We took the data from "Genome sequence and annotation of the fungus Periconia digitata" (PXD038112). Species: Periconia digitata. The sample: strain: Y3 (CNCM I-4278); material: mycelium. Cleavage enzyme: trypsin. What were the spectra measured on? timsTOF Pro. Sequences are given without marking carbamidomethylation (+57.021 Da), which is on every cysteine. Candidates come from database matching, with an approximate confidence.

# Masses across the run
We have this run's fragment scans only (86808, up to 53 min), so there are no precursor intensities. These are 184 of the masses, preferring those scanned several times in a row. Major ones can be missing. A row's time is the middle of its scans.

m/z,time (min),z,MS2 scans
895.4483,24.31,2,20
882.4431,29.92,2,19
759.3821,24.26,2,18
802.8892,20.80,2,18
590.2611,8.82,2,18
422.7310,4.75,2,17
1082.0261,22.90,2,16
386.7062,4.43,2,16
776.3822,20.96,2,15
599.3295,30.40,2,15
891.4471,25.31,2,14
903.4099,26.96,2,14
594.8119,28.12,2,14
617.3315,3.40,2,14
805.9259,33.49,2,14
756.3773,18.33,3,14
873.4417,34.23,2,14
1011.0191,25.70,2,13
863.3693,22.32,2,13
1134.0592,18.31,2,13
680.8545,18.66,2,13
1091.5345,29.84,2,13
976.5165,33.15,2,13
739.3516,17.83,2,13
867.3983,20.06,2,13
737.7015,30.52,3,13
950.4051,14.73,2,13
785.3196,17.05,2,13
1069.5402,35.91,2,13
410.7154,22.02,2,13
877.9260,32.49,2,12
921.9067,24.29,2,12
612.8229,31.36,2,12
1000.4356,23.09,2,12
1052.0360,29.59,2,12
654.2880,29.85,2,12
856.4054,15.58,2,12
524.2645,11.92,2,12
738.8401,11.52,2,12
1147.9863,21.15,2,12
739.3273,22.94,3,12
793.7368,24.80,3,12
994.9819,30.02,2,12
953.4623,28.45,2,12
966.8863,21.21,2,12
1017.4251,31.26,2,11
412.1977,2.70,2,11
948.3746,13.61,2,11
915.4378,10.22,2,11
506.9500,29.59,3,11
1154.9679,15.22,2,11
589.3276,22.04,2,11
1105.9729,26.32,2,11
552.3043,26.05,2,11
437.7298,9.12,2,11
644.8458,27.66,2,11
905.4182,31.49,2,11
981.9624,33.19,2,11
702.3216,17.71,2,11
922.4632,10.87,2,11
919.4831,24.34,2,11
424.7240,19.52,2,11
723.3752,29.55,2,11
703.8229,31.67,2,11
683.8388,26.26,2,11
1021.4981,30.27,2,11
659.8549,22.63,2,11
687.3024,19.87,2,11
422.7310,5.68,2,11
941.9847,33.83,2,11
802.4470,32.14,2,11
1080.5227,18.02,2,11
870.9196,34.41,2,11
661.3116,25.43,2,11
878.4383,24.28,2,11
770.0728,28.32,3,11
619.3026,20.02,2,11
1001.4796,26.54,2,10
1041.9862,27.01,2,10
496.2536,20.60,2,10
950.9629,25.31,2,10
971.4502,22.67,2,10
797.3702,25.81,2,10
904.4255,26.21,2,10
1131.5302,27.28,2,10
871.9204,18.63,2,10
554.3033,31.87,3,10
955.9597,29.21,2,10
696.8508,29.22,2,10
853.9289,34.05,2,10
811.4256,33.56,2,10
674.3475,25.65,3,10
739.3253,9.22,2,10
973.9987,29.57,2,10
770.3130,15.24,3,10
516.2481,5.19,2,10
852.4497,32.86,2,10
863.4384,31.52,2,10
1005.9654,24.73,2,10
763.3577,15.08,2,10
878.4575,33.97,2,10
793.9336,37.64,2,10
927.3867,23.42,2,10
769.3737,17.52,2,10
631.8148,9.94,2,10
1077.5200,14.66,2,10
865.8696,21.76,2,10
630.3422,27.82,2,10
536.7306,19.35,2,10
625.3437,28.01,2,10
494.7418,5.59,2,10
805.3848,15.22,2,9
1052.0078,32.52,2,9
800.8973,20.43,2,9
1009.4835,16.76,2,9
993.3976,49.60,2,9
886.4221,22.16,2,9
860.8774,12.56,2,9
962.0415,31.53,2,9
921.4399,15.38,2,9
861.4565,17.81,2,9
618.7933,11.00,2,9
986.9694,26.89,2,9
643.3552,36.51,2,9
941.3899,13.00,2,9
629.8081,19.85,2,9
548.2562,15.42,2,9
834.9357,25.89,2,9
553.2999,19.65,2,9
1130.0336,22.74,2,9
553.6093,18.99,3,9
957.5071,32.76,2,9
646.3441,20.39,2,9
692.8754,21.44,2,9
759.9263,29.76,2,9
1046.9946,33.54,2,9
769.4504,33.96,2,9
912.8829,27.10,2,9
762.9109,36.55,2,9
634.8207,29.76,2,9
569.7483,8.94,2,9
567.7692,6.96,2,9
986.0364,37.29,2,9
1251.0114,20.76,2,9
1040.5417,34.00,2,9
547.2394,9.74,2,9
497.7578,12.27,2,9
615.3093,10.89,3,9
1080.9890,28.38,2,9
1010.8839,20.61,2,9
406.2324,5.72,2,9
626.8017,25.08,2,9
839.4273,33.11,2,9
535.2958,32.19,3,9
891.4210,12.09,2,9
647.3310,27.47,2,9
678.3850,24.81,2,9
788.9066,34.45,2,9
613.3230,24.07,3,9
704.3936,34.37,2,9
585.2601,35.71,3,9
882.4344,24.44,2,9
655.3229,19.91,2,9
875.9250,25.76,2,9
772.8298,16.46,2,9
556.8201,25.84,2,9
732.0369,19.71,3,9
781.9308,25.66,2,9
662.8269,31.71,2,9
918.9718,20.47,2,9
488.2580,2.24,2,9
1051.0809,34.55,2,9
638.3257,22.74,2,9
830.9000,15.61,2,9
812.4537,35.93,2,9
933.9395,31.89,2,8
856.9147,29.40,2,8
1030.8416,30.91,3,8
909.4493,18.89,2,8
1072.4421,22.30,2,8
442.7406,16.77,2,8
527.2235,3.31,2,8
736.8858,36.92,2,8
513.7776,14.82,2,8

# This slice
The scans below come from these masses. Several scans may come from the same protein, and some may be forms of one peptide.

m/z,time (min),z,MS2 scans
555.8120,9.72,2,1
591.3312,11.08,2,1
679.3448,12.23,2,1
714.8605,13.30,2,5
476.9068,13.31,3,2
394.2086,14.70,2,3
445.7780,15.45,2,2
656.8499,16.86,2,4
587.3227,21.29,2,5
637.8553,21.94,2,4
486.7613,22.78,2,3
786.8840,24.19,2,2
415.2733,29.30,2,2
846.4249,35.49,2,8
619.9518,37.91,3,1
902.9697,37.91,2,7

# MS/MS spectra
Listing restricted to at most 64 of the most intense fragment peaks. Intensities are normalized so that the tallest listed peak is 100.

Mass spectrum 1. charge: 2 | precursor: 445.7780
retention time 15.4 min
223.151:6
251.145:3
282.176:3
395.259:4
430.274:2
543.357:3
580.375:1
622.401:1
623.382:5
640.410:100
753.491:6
Shortlist:
  HIPIAIAR (confident)
Source protein: Plasma membrane ATPase (PDIGIT_LOCUS4221, A0A9W4U9B9)
Annotation:
y4	430.274
y5	543.357
y6	640.410
y7	753.491
y6-NH3	623.382
a2	223.151

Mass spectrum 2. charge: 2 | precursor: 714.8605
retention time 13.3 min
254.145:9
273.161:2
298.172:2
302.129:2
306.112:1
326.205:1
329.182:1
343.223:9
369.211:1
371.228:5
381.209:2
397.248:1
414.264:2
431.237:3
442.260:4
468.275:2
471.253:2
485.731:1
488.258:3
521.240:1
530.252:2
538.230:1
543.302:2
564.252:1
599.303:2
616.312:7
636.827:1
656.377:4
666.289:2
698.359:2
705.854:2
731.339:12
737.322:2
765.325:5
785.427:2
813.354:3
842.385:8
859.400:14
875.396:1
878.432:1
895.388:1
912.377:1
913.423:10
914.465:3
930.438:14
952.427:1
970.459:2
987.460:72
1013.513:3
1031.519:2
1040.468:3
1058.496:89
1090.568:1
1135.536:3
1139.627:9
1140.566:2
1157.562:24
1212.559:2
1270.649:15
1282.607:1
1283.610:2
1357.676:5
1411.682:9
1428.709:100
Shortlist:
  ASLVAGAQDQGHFK (confident)
Source protein: Plasma membrane ATPase (PDIGIT_LOCUS4221, A0A9W4U9B9)
Annotation:
y3	431.237
y4	488.258
y5	616.312
y6	731.339
y7	859.400
y8	930.438
y9	987.460
y10	1058.496
y11	1157.562
y12	1270.649
y13	1357.676
b4	371.228
b5	442.260
b12	1135.536
b13	1282.607
y7-NH3	842.385
y10-NH3++	521.240
b3-H2O	254.145
parent-H2O++	705.854
parent	1428.709

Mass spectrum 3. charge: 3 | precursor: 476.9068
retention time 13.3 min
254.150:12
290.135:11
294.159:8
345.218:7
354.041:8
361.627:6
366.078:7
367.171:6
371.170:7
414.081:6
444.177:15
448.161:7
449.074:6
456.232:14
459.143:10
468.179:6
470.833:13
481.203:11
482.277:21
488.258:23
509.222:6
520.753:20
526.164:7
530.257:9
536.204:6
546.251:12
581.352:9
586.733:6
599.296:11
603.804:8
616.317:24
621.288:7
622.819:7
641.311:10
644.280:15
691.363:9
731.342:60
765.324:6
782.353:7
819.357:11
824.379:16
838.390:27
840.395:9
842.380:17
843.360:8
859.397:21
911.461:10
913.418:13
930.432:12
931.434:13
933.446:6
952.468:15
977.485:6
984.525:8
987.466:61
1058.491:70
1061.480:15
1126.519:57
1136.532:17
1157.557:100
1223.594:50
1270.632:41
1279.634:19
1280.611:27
Same neutral mass as scan 2, at another charge and at about the same time. The peaks in common include that scan's y5, y6, y7, y8, y9, y10, y11 and y12.
Shortlist:
  ASLVAGAQDQGHFK (confident)
Source protein: Plasma membrane ATPase (PDIGIT_LOCUS4221, A0A9W4U9B9)
Annotation:
y4	488.258
y5	616.317
y6	731.342
y7	859.397
y8	930.432
y9	987.466
y10	1058.491
y11	1157.557
y12	1270.632
y5-NH3	599.296
y7-NH3	842.380
y8-NH3	913.418
y10-H2O++	520.753
b3-H2O	254.150
y8 iso1	931.434

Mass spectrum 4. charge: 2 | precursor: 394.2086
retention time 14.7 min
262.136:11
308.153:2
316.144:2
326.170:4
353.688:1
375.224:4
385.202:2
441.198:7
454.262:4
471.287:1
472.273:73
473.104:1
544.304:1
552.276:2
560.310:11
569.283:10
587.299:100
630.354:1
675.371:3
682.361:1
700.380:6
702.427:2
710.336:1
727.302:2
Shortlist:
  SLDPIDK (confident)
Source protein: Plasma membrane ATPase (PDIGIT_LOCUS4221, A0A9W4U9B9)
Annotation:
y2	262.136
y3	375.224
y4	472.273
y5	587.299
y6	700.380
b3	316.144
y4-H2O	454.262
y5-H2O	569.283
y6-H2O	682.361
parent-H2O++	385.202
internal LDP	326.170

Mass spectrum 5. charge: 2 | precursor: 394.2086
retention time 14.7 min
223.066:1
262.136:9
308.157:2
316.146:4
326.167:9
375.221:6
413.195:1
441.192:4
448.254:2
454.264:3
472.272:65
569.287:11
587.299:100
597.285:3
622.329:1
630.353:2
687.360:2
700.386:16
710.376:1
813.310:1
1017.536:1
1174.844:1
Same precursor as scan 4 and at about the same time. Shared peaks include scan 4's b3, y2, y3, y4, y5 and y6.
Shortlist:
  SLDPIDK (confident)
Source protein: Plasma membrane ATPase (PDIGIT_LOCUS4221, A0A9W4U9B9)
Annotation:
y2	262.136
y3	375.221
y4	472.272
y5	587.299
y6	700.386
b3	316.146
b4	413.195
y4-H2O	454.264
y5-H2O	569.287
internal LDP	326.167
internal DPID	441.192

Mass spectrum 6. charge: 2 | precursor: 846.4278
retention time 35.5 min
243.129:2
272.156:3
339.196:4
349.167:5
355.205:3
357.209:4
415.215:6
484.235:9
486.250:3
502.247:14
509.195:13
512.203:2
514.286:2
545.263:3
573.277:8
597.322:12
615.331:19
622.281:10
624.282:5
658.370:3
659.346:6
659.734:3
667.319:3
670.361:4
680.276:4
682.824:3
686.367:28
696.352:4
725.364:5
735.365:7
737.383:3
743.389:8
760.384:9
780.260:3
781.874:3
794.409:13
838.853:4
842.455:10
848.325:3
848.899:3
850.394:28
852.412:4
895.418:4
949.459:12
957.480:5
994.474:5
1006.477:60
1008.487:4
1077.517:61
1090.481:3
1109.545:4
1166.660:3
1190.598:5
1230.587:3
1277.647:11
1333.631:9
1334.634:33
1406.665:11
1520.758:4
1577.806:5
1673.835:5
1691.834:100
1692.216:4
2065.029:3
Shortlist:
  TAIESLAGVDILCSDK (confident)
Source protein: Plasma membrane ATPase (PDIGIT_LOCUS4221, A0A9W4U9B9)
Annotation:
y3	349.167
y4	509.195
y5	622.281
y6	735.365
y7	850.394
y8	949.459
y9	1006.477
y10	1077.517
y11	1190.598
y13	1406.665
y14++	760.384
b4	415.215
b5	502.247
b6	615.331
b7	686.367
b8	743.389
b9	842.455
b10	957.480
b5-H2O	484.235
b6-H2O	597.322
a7	658.370
parent	1691.834
internal SLA	272.156

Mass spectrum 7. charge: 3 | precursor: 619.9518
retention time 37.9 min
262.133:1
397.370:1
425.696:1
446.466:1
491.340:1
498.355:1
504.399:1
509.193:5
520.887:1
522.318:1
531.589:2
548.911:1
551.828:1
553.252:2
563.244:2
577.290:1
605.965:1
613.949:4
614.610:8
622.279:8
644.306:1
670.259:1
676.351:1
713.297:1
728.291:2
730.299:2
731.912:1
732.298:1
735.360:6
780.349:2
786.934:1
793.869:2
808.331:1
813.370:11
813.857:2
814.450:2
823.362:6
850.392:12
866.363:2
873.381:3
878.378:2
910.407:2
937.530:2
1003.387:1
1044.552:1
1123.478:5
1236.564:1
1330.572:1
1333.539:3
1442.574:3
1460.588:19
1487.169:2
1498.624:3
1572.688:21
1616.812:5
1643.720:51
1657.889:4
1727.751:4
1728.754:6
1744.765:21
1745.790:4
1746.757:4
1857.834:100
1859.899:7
Against scan 6, the neutral mass is about 165.99 Da heavier. Recurring here: scan 6's y4, y5, y6 and y7. Shifted by that mass: that scan's b10 to 1123.478 (b11 here), y13 to 1572.688 (y14 here).
Shortlist:
  LTAIESLAGVDILCSDK + an iron(III) ion in place of three protons (+52.911 Da) (site open) (fairly confident)
Source protein: Plasma membrane ATPase (PDIGIT_LOCUS4221, A0A9W4U9B9)
Annotation:
y4	509.193
y5	622.279
y6	735.360
y7	850.392
y7++	425.696
y13++	730.299
y14	1572.688
y15	1643.720
y16	1744.765
b11	1123.478
b12	1236.564
y13-NH3	1442.574
y15-H2O++	813.370
y15-NH3++	813.857
y16-NH3	1727.751
parent-H2O+++	613.949
parent	1857.834
y16-NH3 iso1	1728.754

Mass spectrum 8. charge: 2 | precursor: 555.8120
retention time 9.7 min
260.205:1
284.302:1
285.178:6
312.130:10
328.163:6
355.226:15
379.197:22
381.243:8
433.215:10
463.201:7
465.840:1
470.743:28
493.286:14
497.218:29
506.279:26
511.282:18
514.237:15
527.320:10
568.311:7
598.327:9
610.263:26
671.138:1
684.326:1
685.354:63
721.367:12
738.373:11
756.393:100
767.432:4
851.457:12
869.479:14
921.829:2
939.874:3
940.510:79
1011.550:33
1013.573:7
Shortlist:
  VAALASSHNLK (confident)
Source protein: Plasma membrane ATPase (PDIGIT_LOCUS4221, A0A9W4U9B9)
Annotation:
y5	598.327
y6	685.354
y7	756.393
y8	869.479
y9	940.510
y10	1011.550
y10++	506.279
b4	355.226
y4-H2O	493.286
y8-H2O	851.457
internal SSH	312.130

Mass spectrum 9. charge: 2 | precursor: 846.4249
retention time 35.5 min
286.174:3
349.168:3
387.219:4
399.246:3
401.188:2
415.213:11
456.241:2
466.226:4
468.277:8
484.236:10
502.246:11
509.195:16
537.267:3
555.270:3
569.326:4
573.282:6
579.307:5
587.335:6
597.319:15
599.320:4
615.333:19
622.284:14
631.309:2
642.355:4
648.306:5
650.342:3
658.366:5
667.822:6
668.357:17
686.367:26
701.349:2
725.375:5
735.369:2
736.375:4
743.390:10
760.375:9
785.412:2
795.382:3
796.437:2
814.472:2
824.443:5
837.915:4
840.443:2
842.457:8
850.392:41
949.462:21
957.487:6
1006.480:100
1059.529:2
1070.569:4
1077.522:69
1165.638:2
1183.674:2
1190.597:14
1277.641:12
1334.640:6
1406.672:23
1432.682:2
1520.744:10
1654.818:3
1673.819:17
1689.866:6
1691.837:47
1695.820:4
The same precursor as scan 6 and at about the same time. Shared peaks include that scan's y6, y7, y8, y9, y10, y11, y13 and y14++.
Shortlist:
  TAIESLAGVDILCSDK (confident)
Source protein: Plasma membrane ATPase (PDIGIT_LOCUS4221, A0A9W4U9B9)
Annotation:
y3	349.168
y4	509.195
y5	622.284
y6	735.369
y7	850.392
y8	949.462
y9	1006.480
y10	1077.522
y11	1190.597
y12	1277.641
y13	1406.672
y14++	760.375
b3	286.174
b4	415.213
b5	502.246
b6	615.333
b7	686.367
b8	743.390
b9	842.457
b10	957.487
b11	1070.569
b12	1183.674
y8-H2O++	466.226
y10-H2O	1059.529
b5-H2O	484.236
b6-H2O	597.319
b7-H2O	668.357
b8-H2O	725.375
b9-H2O	824.443
b12-H2O	1165.638
a4	387.219
a6	587.335
parent-NH3++	837.915
parent	1691.837

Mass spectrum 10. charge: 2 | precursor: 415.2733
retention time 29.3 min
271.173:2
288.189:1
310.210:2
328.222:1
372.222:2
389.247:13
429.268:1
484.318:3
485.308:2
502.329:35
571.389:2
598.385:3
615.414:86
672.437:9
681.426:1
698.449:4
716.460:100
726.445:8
Shortlist:
  ITLLTIR (confident)
Source protein: Plasma membrane ATPase (PDIGIT_LOCUS4221, A0A9W4U9B9)
Annotation:
y3	389.247
y4	502.329
y5	615.414
y6	716.460
b3	328.222
y2-NH3	271.173
y3-NH3	372.222
y4-H2O	484.318
y4-NH3	485.308
y5-NH3	598.385
y6-H2O	698.449
b3-H2O	310.210
internal TLLT	429.268

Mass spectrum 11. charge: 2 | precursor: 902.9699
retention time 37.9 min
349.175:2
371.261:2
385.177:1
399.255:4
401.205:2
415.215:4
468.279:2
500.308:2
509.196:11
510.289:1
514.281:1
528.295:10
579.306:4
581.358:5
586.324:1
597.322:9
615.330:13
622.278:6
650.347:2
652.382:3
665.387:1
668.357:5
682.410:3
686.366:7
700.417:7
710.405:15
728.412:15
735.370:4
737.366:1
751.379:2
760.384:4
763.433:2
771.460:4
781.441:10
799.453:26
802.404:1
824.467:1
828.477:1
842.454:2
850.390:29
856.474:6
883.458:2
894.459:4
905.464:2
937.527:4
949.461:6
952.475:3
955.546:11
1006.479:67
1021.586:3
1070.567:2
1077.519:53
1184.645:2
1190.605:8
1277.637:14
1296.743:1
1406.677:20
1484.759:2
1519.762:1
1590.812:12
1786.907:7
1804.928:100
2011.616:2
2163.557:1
Relative to scan 7, this peptide measures about 52.91 Da lighter. The peaks in common include that scan's y4, y5, y6 and y7. Moved by the same mass: that scan's b11 to 1070.567, y14 to 1519.762, y15 to 1590.812.
Shortlist:
  LTAIESLAGVDILCSDK (confident)
Source protein: Plasma membrane ATPase (PDIGIT_LOCUS4221, A0A9W4U9B9)
Annotation:
y3	349.175
y4	509.196
y5	622.278
y6	735.370
y7	850.390
y8	949.461
y9	1006.479
y10	1077.519
y11	1190.605
y12	1277.637
y13	1406.677
y14	1519.762
y14++	760.384
y15	1590.812
b4	399.255
b5	528.295
b6	615.330
b7	728.412
b8	799.453
b9	856.474
b10	955.546
b11	1070.567
b13	1296.743
y14-H2O++	751.379
b5-H2O	510.289
b6-H2O	597.322
b7-H2O	710.405
b8-H2O	781.441
b10-H2O	937.527
a4	371.261
a5	500.308
a7	700.417
a8	771.460
a9	828.477
parent-NH3++	894.459
parent	1804.928
internal TAIE	415.215

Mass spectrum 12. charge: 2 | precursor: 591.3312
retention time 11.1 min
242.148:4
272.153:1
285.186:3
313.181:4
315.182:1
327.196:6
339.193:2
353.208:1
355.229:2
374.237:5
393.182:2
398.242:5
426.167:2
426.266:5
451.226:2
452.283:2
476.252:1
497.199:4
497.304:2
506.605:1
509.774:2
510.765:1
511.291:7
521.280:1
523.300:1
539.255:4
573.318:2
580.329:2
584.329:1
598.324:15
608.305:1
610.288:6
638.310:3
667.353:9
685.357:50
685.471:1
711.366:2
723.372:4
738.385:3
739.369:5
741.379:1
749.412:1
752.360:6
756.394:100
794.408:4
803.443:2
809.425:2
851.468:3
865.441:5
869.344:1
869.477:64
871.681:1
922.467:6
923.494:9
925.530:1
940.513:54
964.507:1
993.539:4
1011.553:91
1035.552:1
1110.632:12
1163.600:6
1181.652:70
Compared with scan 8, the neutral mass is about 71.04 Da heavier. Recurring here: scan 8's y5, y6, y7, y8, y9 and y10. Shifted by that mass: scan 8's b4 to 426.266 (b5 here).
Shortlist:
  AVAALASSHNLK (confident)
Source protein: Plasma membrane ATPase (PDIGIT_LOCUS4221, A0A9W4U9B9)
Annotation:
y3	374.237
y4	511.291
y5	598.324
y6	685.357
y7	756.394
y8	869.477
y9	940.513
y10	1011.553
b3	242.148
b4	313.181
b5	426.266
b6	497.304
b7	584.329
b10	922.467
b11	1035.552
y6-H2O	667.353
y7-H2O	738.385
y7-NH3	739.369
y8-H2O	851.468
y9-NH3	923.494
y10-H2O	993.539
parent	1181.652
internal VAAL	355.229
internal SSHN	426.167

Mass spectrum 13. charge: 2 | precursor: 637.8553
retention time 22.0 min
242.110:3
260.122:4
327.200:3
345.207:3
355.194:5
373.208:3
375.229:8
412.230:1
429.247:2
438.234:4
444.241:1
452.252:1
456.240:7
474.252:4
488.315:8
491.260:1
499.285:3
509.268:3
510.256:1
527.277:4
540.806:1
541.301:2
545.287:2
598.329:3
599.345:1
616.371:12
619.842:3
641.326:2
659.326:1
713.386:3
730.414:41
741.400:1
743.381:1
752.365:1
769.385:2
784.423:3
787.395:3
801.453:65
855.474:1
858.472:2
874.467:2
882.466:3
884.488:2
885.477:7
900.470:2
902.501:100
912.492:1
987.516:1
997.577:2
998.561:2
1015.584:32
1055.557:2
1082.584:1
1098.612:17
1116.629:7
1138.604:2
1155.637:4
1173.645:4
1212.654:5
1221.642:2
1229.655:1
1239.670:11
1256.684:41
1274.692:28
Shortlist:
  TGTLTANQLSIR (confident)
Source protein: Plasma membrane ATPase (PDIGIT_LOCUS4221, A0A9W4U9B9)
Annotation:
y3	375.229
y4	488.315
y5	616.371
y6	730.414
y7	801.453
y8	902.501
y9	1015.584
y10	1116.629
y11	1173.645
b3	260.122
b4	373.208
b5	474.252
b6	545.287
b7	659.326
b8	787.395
b9	900.470
b10	987.516
y5-NH3	599.345
y6-NH3	713.386
y7-NH3	784.423
y8-H2O	884.488
y8-NH3	885.477
y9-H2O	997.577
y9-NH3	998.561
y9-H2O++	499.285
y10-H2O	1098.612
y11-H2O	1155.637
b3-H2O	242.110
b4-H2O	355.194
b5-H2O	456.240
b6-H2O	527.277
b7-H2O	641.326
b8-H2O	769.385
b9-H2O	882.466
b11-H2O	1082.584
parent	1274.692

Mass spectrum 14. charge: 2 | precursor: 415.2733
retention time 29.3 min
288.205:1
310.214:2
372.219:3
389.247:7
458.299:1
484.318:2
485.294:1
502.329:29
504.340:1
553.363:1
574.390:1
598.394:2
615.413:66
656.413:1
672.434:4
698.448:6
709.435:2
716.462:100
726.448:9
The same precursor as scan 10 and at about the same time. Recurring here: that scan's y3, y4, y5 and y6.
Shortlist:
  ITLLTIR (confident)
Source protein: Plasma membrane ATPase (PDIGIT_LOCUS4221, A0A9W4U9B9)
Annotation:
y2	288.205
y3	389.247
y4	502.329
y5	615.413
y6	716.462
y3-NH3	372.219
y4-H2O	484.318
y5-NH3	598.394
y6-H2O	698.448
b3-H2O	310.214

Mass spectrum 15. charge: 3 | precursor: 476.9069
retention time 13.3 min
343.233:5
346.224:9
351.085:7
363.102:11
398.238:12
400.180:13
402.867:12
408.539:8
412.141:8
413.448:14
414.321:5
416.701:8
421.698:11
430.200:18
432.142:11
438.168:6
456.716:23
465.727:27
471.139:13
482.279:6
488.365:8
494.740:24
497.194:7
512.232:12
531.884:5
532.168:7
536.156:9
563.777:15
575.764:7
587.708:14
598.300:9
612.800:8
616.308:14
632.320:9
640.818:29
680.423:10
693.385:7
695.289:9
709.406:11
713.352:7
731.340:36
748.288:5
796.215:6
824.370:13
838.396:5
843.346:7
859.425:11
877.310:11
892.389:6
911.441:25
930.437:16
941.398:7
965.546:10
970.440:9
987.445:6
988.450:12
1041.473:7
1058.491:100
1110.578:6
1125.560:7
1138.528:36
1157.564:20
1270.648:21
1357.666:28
The same precursor as scan 3 and at about the same time. Shared peaks include scan 3's y5, y6, y8, y9, y10, y11 and y12.
Shortlist:
  ASLVAGAQDQGHFK (confident)
Source protein: Plasma membrane ATPase (PDIGIT_LOCUS4221, A0A9W4U9B9)
Annotation:
y5	616.308
y6	731.340
y7++	430.200
y8	930.437
y8++	465.727
y9	987.445
y10	1058.491
y11	1157.564
y12	1270.648
y13	1357.666
y7-NH3++	421.698
y8-H2O++	456.716
y9-NH3	970.440
y10-NH3	1041.473
internal DQGH	438.168

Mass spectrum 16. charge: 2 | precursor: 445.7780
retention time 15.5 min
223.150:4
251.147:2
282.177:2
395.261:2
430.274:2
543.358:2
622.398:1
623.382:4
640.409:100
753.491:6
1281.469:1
Same precursor as scan 1 and at about the same time. Shared peaks include scan 1's y4, y5, y6 and y7.
Shortlist:
  HIPIAIAR (confident)
Source protein: Plasma membrane ATPase (PDIGIT_LOCUS4221, A0A9W4U9B9)
Annotation:
y4	430.274
y5	543.358
y6	640.409
y7	753.491
b2	251.147
y6-NH3	623.382
internal PIA	282.177
internal IPIA	395.261

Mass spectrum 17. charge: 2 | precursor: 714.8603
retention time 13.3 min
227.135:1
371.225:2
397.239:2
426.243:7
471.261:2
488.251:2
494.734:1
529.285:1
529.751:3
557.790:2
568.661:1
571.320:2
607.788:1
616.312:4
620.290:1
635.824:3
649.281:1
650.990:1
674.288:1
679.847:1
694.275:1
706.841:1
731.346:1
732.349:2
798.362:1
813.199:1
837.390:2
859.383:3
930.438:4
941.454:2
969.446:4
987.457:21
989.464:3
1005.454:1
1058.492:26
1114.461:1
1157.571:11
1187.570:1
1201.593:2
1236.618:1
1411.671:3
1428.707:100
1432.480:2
Same precursor as scan 2 and at about the same time. Recurring here: that scan's b4, y4, y5, y6, y8, y9, y10 and y11.
Shortlist:
  ASLVAGAQDQGHFK (confident)
Source protein: Plasma membrane ATPase (PDIGIT_LOCUS4221, A0A9W4U9B9)
Annotation:
y4	488.251
y5	616.312
y6	731.346
y8	930.438
y9	987.457
y10	1058.492
y10++	529.751
y11	1157.571
y12++	635.824
b4	371.225
b10	941.454
y9-H2O	969.446
parent	1428.707

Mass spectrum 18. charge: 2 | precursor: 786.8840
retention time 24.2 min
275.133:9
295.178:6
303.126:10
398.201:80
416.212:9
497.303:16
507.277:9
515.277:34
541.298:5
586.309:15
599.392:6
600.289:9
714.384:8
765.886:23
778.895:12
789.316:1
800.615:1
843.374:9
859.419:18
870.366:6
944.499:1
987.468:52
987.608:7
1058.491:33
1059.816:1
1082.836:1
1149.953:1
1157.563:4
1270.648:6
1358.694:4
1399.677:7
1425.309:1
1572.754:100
Shortlist:
  [Carbamyl]-TASLVAGAQDQGHFK (tentative)
Source protein: Plasma membrane ATPase (PDIGIT_LOCUS4221, A0A9W4U9B9), if the peptide is right
Annotation:
y7	859.419
y9	987.468
y10	1058.491
y11	1157.563
y12	1270.648
b3	303.126
b4	416.212
b5	515.277
b6	586.309
b8	714.384
b4-H2O	398.201
a3	275.133

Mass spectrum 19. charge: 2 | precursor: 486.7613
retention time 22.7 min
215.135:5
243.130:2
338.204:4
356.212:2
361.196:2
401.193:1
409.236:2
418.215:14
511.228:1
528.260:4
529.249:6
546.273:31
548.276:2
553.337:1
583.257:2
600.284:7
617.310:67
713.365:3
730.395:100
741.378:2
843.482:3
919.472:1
Shortlist:
  EILAQGWR (confident)
Source protein: Plasma membrane ATPase (PDIGIT_LOCUS4221, A0A9W4U9B9)
Annotation:
y2	361.196
y3	418.215
y4	546.273
y5	617.310
y6	730.395
y7	843.482
b2	243.130
b3	356.212
y3-NH3	401.193
y4-H2O	528.260
y4-NH3	529.249
y5-NH3	600.284
y6-NH3	713.365
b3-H2O	338.204
b4-H2O	409.236
a2	215.135

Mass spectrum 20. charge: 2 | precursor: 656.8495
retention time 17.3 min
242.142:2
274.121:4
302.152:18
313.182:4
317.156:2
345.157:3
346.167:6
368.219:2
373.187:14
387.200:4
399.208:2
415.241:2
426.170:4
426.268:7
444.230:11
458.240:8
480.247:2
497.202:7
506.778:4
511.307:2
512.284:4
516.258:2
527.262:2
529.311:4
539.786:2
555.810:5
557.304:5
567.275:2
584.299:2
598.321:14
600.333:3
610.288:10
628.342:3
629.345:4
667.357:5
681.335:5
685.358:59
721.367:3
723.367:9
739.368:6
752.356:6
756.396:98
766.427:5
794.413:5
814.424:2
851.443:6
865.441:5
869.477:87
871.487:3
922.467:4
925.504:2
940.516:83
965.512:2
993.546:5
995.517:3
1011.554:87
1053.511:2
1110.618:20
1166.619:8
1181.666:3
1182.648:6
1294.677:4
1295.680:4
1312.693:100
Relative to scan 12, the neutral mass is about 131.04 Da heavier. The peaks in common include that scan's y5, y6, y7, y8, y9 and y10. Moved by the same mass: that scan's b3 to 373.187 (b4 here), b5 to 557.304 (b6 here), b6 to 628.342 (b7 here), b10 to 1053.511 (b11 here).
Shortlist:
  MAVAALASSHNLK (confident)
Source protein: Plasma membrane ATPase (PDIGIT_LOCUS4221, A0A9W4U9B9)
Annotation:
y4	511.307
y5	598.321
y6	685.358
y7	756.396
y8	869.477
y9	940.516
y10	1011.554
y11	1110.618
y11++	555.810
y12	1181.666
b3	302.152
b4	373.187
b5	444.230
b6	557.304
b7	628.342
b11	1053.511
b11++	527.262
b12	1166.619
y6-H2O	667.357
y7-NH3	739.368
y10-H2O	993.546
a6	529.311
parent	1312.693
internal SSHN	426.170

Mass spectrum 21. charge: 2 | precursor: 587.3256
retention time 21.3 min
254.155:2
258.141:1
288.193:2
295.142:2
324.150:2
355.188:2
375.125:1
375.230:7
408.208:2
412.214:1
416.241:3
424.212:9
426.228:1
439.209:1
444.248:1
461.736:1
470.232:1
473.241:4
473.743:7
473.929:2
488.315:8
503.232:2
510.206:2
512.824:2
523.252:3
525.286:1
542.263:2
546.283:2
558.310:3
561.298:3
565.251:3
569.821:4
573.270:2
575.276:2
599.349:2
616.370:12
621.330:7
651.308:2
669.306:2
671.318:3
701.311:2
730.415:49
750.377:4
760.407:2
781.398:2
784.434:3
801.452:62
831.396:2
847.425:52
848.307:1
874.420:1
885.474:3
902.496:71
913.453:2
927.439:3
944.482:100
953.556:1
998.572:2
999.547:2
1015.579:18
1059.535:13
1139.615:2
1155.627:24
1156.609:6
Against scan 13, the neutral mass is about 101.06 Da lighter. Recurring here: that scan's y3, y4, y5, y6, y7, y8 and y9.
Shortlist:
  GTLTANQLSIR (confident)
Source protein: Plasma membrane ATPase (PDIGIT_LOCUS4221, A0A9W4U9B9)
Annotation:
y3	375.230
y4	488.315
y5	616.370
y6	730.415
y7	801.452
y8	902.496
y9	1015.579
b5	444.248
b10	999.547
y5-NH3	599.349
y7-NH3	784.434
y8-NH3	885.474
b5-H2O	426.228
b7-NH3	669.306

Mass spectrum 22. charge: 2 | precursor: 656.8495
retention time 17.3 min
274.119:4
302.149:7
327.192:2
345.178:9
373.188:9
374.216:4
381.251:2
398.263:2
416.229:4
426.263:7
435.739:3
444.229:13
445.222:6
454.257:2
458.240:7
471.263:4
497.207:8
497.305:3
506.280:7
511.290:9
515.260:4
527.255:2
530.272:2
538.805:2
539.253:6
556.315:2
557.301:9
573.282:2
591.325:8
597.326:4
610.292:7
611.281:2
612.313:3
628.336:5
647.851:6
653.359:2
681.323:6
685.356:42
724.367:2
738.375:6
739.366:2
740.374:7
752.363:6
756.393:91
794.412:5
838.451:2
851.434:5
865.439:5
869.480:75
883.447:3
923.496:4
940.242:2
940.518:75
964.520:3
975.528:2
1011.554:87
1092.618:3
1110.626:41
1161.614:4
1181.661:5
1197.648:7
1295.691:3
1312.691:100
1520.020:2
Same precursor as scan 20 and at about the same time. The peaks in common include that scan's b11++, y6, y7, y8, y9, y10, y11 and y12.
Shortlist:
  MAVAALASSHNLK (confident)
Source protein: Plasma membrane ATPase (PDIGIT_LOCUS4221, A0A9W4U9B9)
Annotation:
y4	511.290
y6	685.356
y7	756.393
y8	869.480
y9	940.518
y10	1011.554
y10++	506.280
y11	1110.626
y12	1181.661
y12++	591.325
b3	302.149
b4	373.188
b5	444.229
b6	557.301
b7	628.336
b11++	527.255
y7-H2O	738.375
y7-NH3	739.366
y9-NH3	923.496
y11-H2O	1092.618
a5	416.229
parent-H2O++	647.851
parent	1312.691

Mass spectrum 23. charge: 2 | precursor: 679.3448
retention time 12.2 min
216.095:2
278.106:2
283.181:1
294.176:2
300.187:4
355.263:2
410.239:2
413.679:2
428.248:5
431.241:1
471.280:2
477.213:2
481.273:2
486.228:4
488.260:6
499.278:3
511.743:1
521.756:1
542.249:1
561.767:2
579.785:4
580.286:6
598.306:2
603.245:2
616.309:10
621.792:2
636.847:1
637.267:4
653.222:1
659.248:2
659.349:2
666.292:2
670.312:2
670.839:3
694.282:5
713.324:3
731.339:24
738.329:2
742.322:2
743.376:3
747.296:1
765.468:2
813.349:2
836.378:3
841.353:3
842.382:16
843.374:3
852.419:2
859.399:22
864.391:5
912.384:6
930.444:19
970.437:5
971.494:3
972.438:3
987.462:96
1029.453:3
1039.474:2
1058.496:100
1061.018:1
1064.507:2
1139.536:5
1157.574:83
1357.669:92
Relative to scan 3, the neutral mass is about 71.02 Da lighter. Recurring here: that scan's y4, y5, y6, y7, y8, y9, y10 and y11.
Shortlist:
  SLVAGAQDQGHFK (confident)
Source protein: Plasma membrane ATPase (PDIGIT_LOCUS4221, A0A9W4U9B9)
Annotation:
y2	294.176
y3	431.241
y4	488.260
y5	616.309
y6	731.339
y7	859.399
y8	930.444
y9	987.462
y10	1058.496
y11	1157.574
b3	300.187
b5	428.248
b6	499.278
b11	1064.507
y6-H2O	713.324
y7-NH3	842.382
y9-NH3	970.437
y11-H2O	1139.536
b5-H2O	410.239
b6-H2O	481.273
b9-H2O	852.419
parent-NH3++	670.839

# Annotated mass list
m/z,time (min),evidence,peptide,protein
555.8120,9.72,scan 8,VAALASSHNLK,Plasma membrane ATPase (A0A9W4U9B9)
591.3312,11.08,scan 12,AVAALASSHNLK,Plasma membrane ATPase (A0A9W4U9B9)
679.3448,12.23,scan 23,SLVAGAQDQGHFK,Plasma membrane ATPase (A0A9W4U9B9)
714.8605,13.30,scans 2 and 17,ASLVAGAQDQGHFK,Plasma membrane ATPase (A0A9W4U9B9)
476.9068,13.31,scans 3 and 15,ASLVAGAQDQGHFK,Plasma membrane ATPase (A0A9W4U9B9)
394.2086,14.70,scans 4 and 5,SLDPIDK,Plasma membrane ATPase (A0A9W4U9B9)
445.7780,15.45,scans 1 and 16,HIPIAIAR,Plasma membrane ATPase (A0A9W4U9B9)
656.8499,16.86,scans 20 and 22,MAVAALASSHNLK,Plasma membrane ATPase (A0A9W4U9B9)
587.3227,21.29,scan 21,GTLTANQLSIR,Plasma membrane ATPase (A0A9W4U9B9)
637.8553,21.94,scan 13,TGTLTANQLSIR,Plasma membrane ATPase (A0A9W4U9B9)
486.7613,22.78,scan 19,EILAQGWR,Plasma membrane ATPase (A0A9W4U9B9)
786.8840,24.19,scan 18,[Carbamyl]-TASLVAGAQDQGHFK (only a guess),"Plasma membrane ATPase (A0A9W4U9B9), if the peptide is right"
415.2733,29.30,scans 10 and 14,ITLLTIR,Plasma membrane ATPase (A0A9W4U9B9)
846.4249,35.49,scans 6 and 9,TAIESLAGVDILCSDK,Plasma membrane ATPase (A0A9W4U9B9)
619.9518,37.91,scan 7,"LTAIESLAGVDILCSDK plus an iron(III) ion in place of three protons (+52.911 Da), site not determined",Plasma membrane ATPase (A0A9W4U9B9)
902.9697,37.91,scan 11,LTAIESLAGVDILCSDK,Plasma membrane ATPase (A0A9W4U9B9)

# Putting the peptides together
- Scans 1, 2, 3, 4, 5, 6, 7, 8, 9, 10, 11, 12, 13, 14, 15, 16, 17, 19, 20, 21, 22 and 23: 13 peptides of Plasma membrane ATPase (PDIGIT_LOCUS4221, A0A9W4U9B9). These scans cover residues 323-336, 365-372, 422-450, 464-490 and 497-504 of its 998 residues. Scan 18 may belong here too.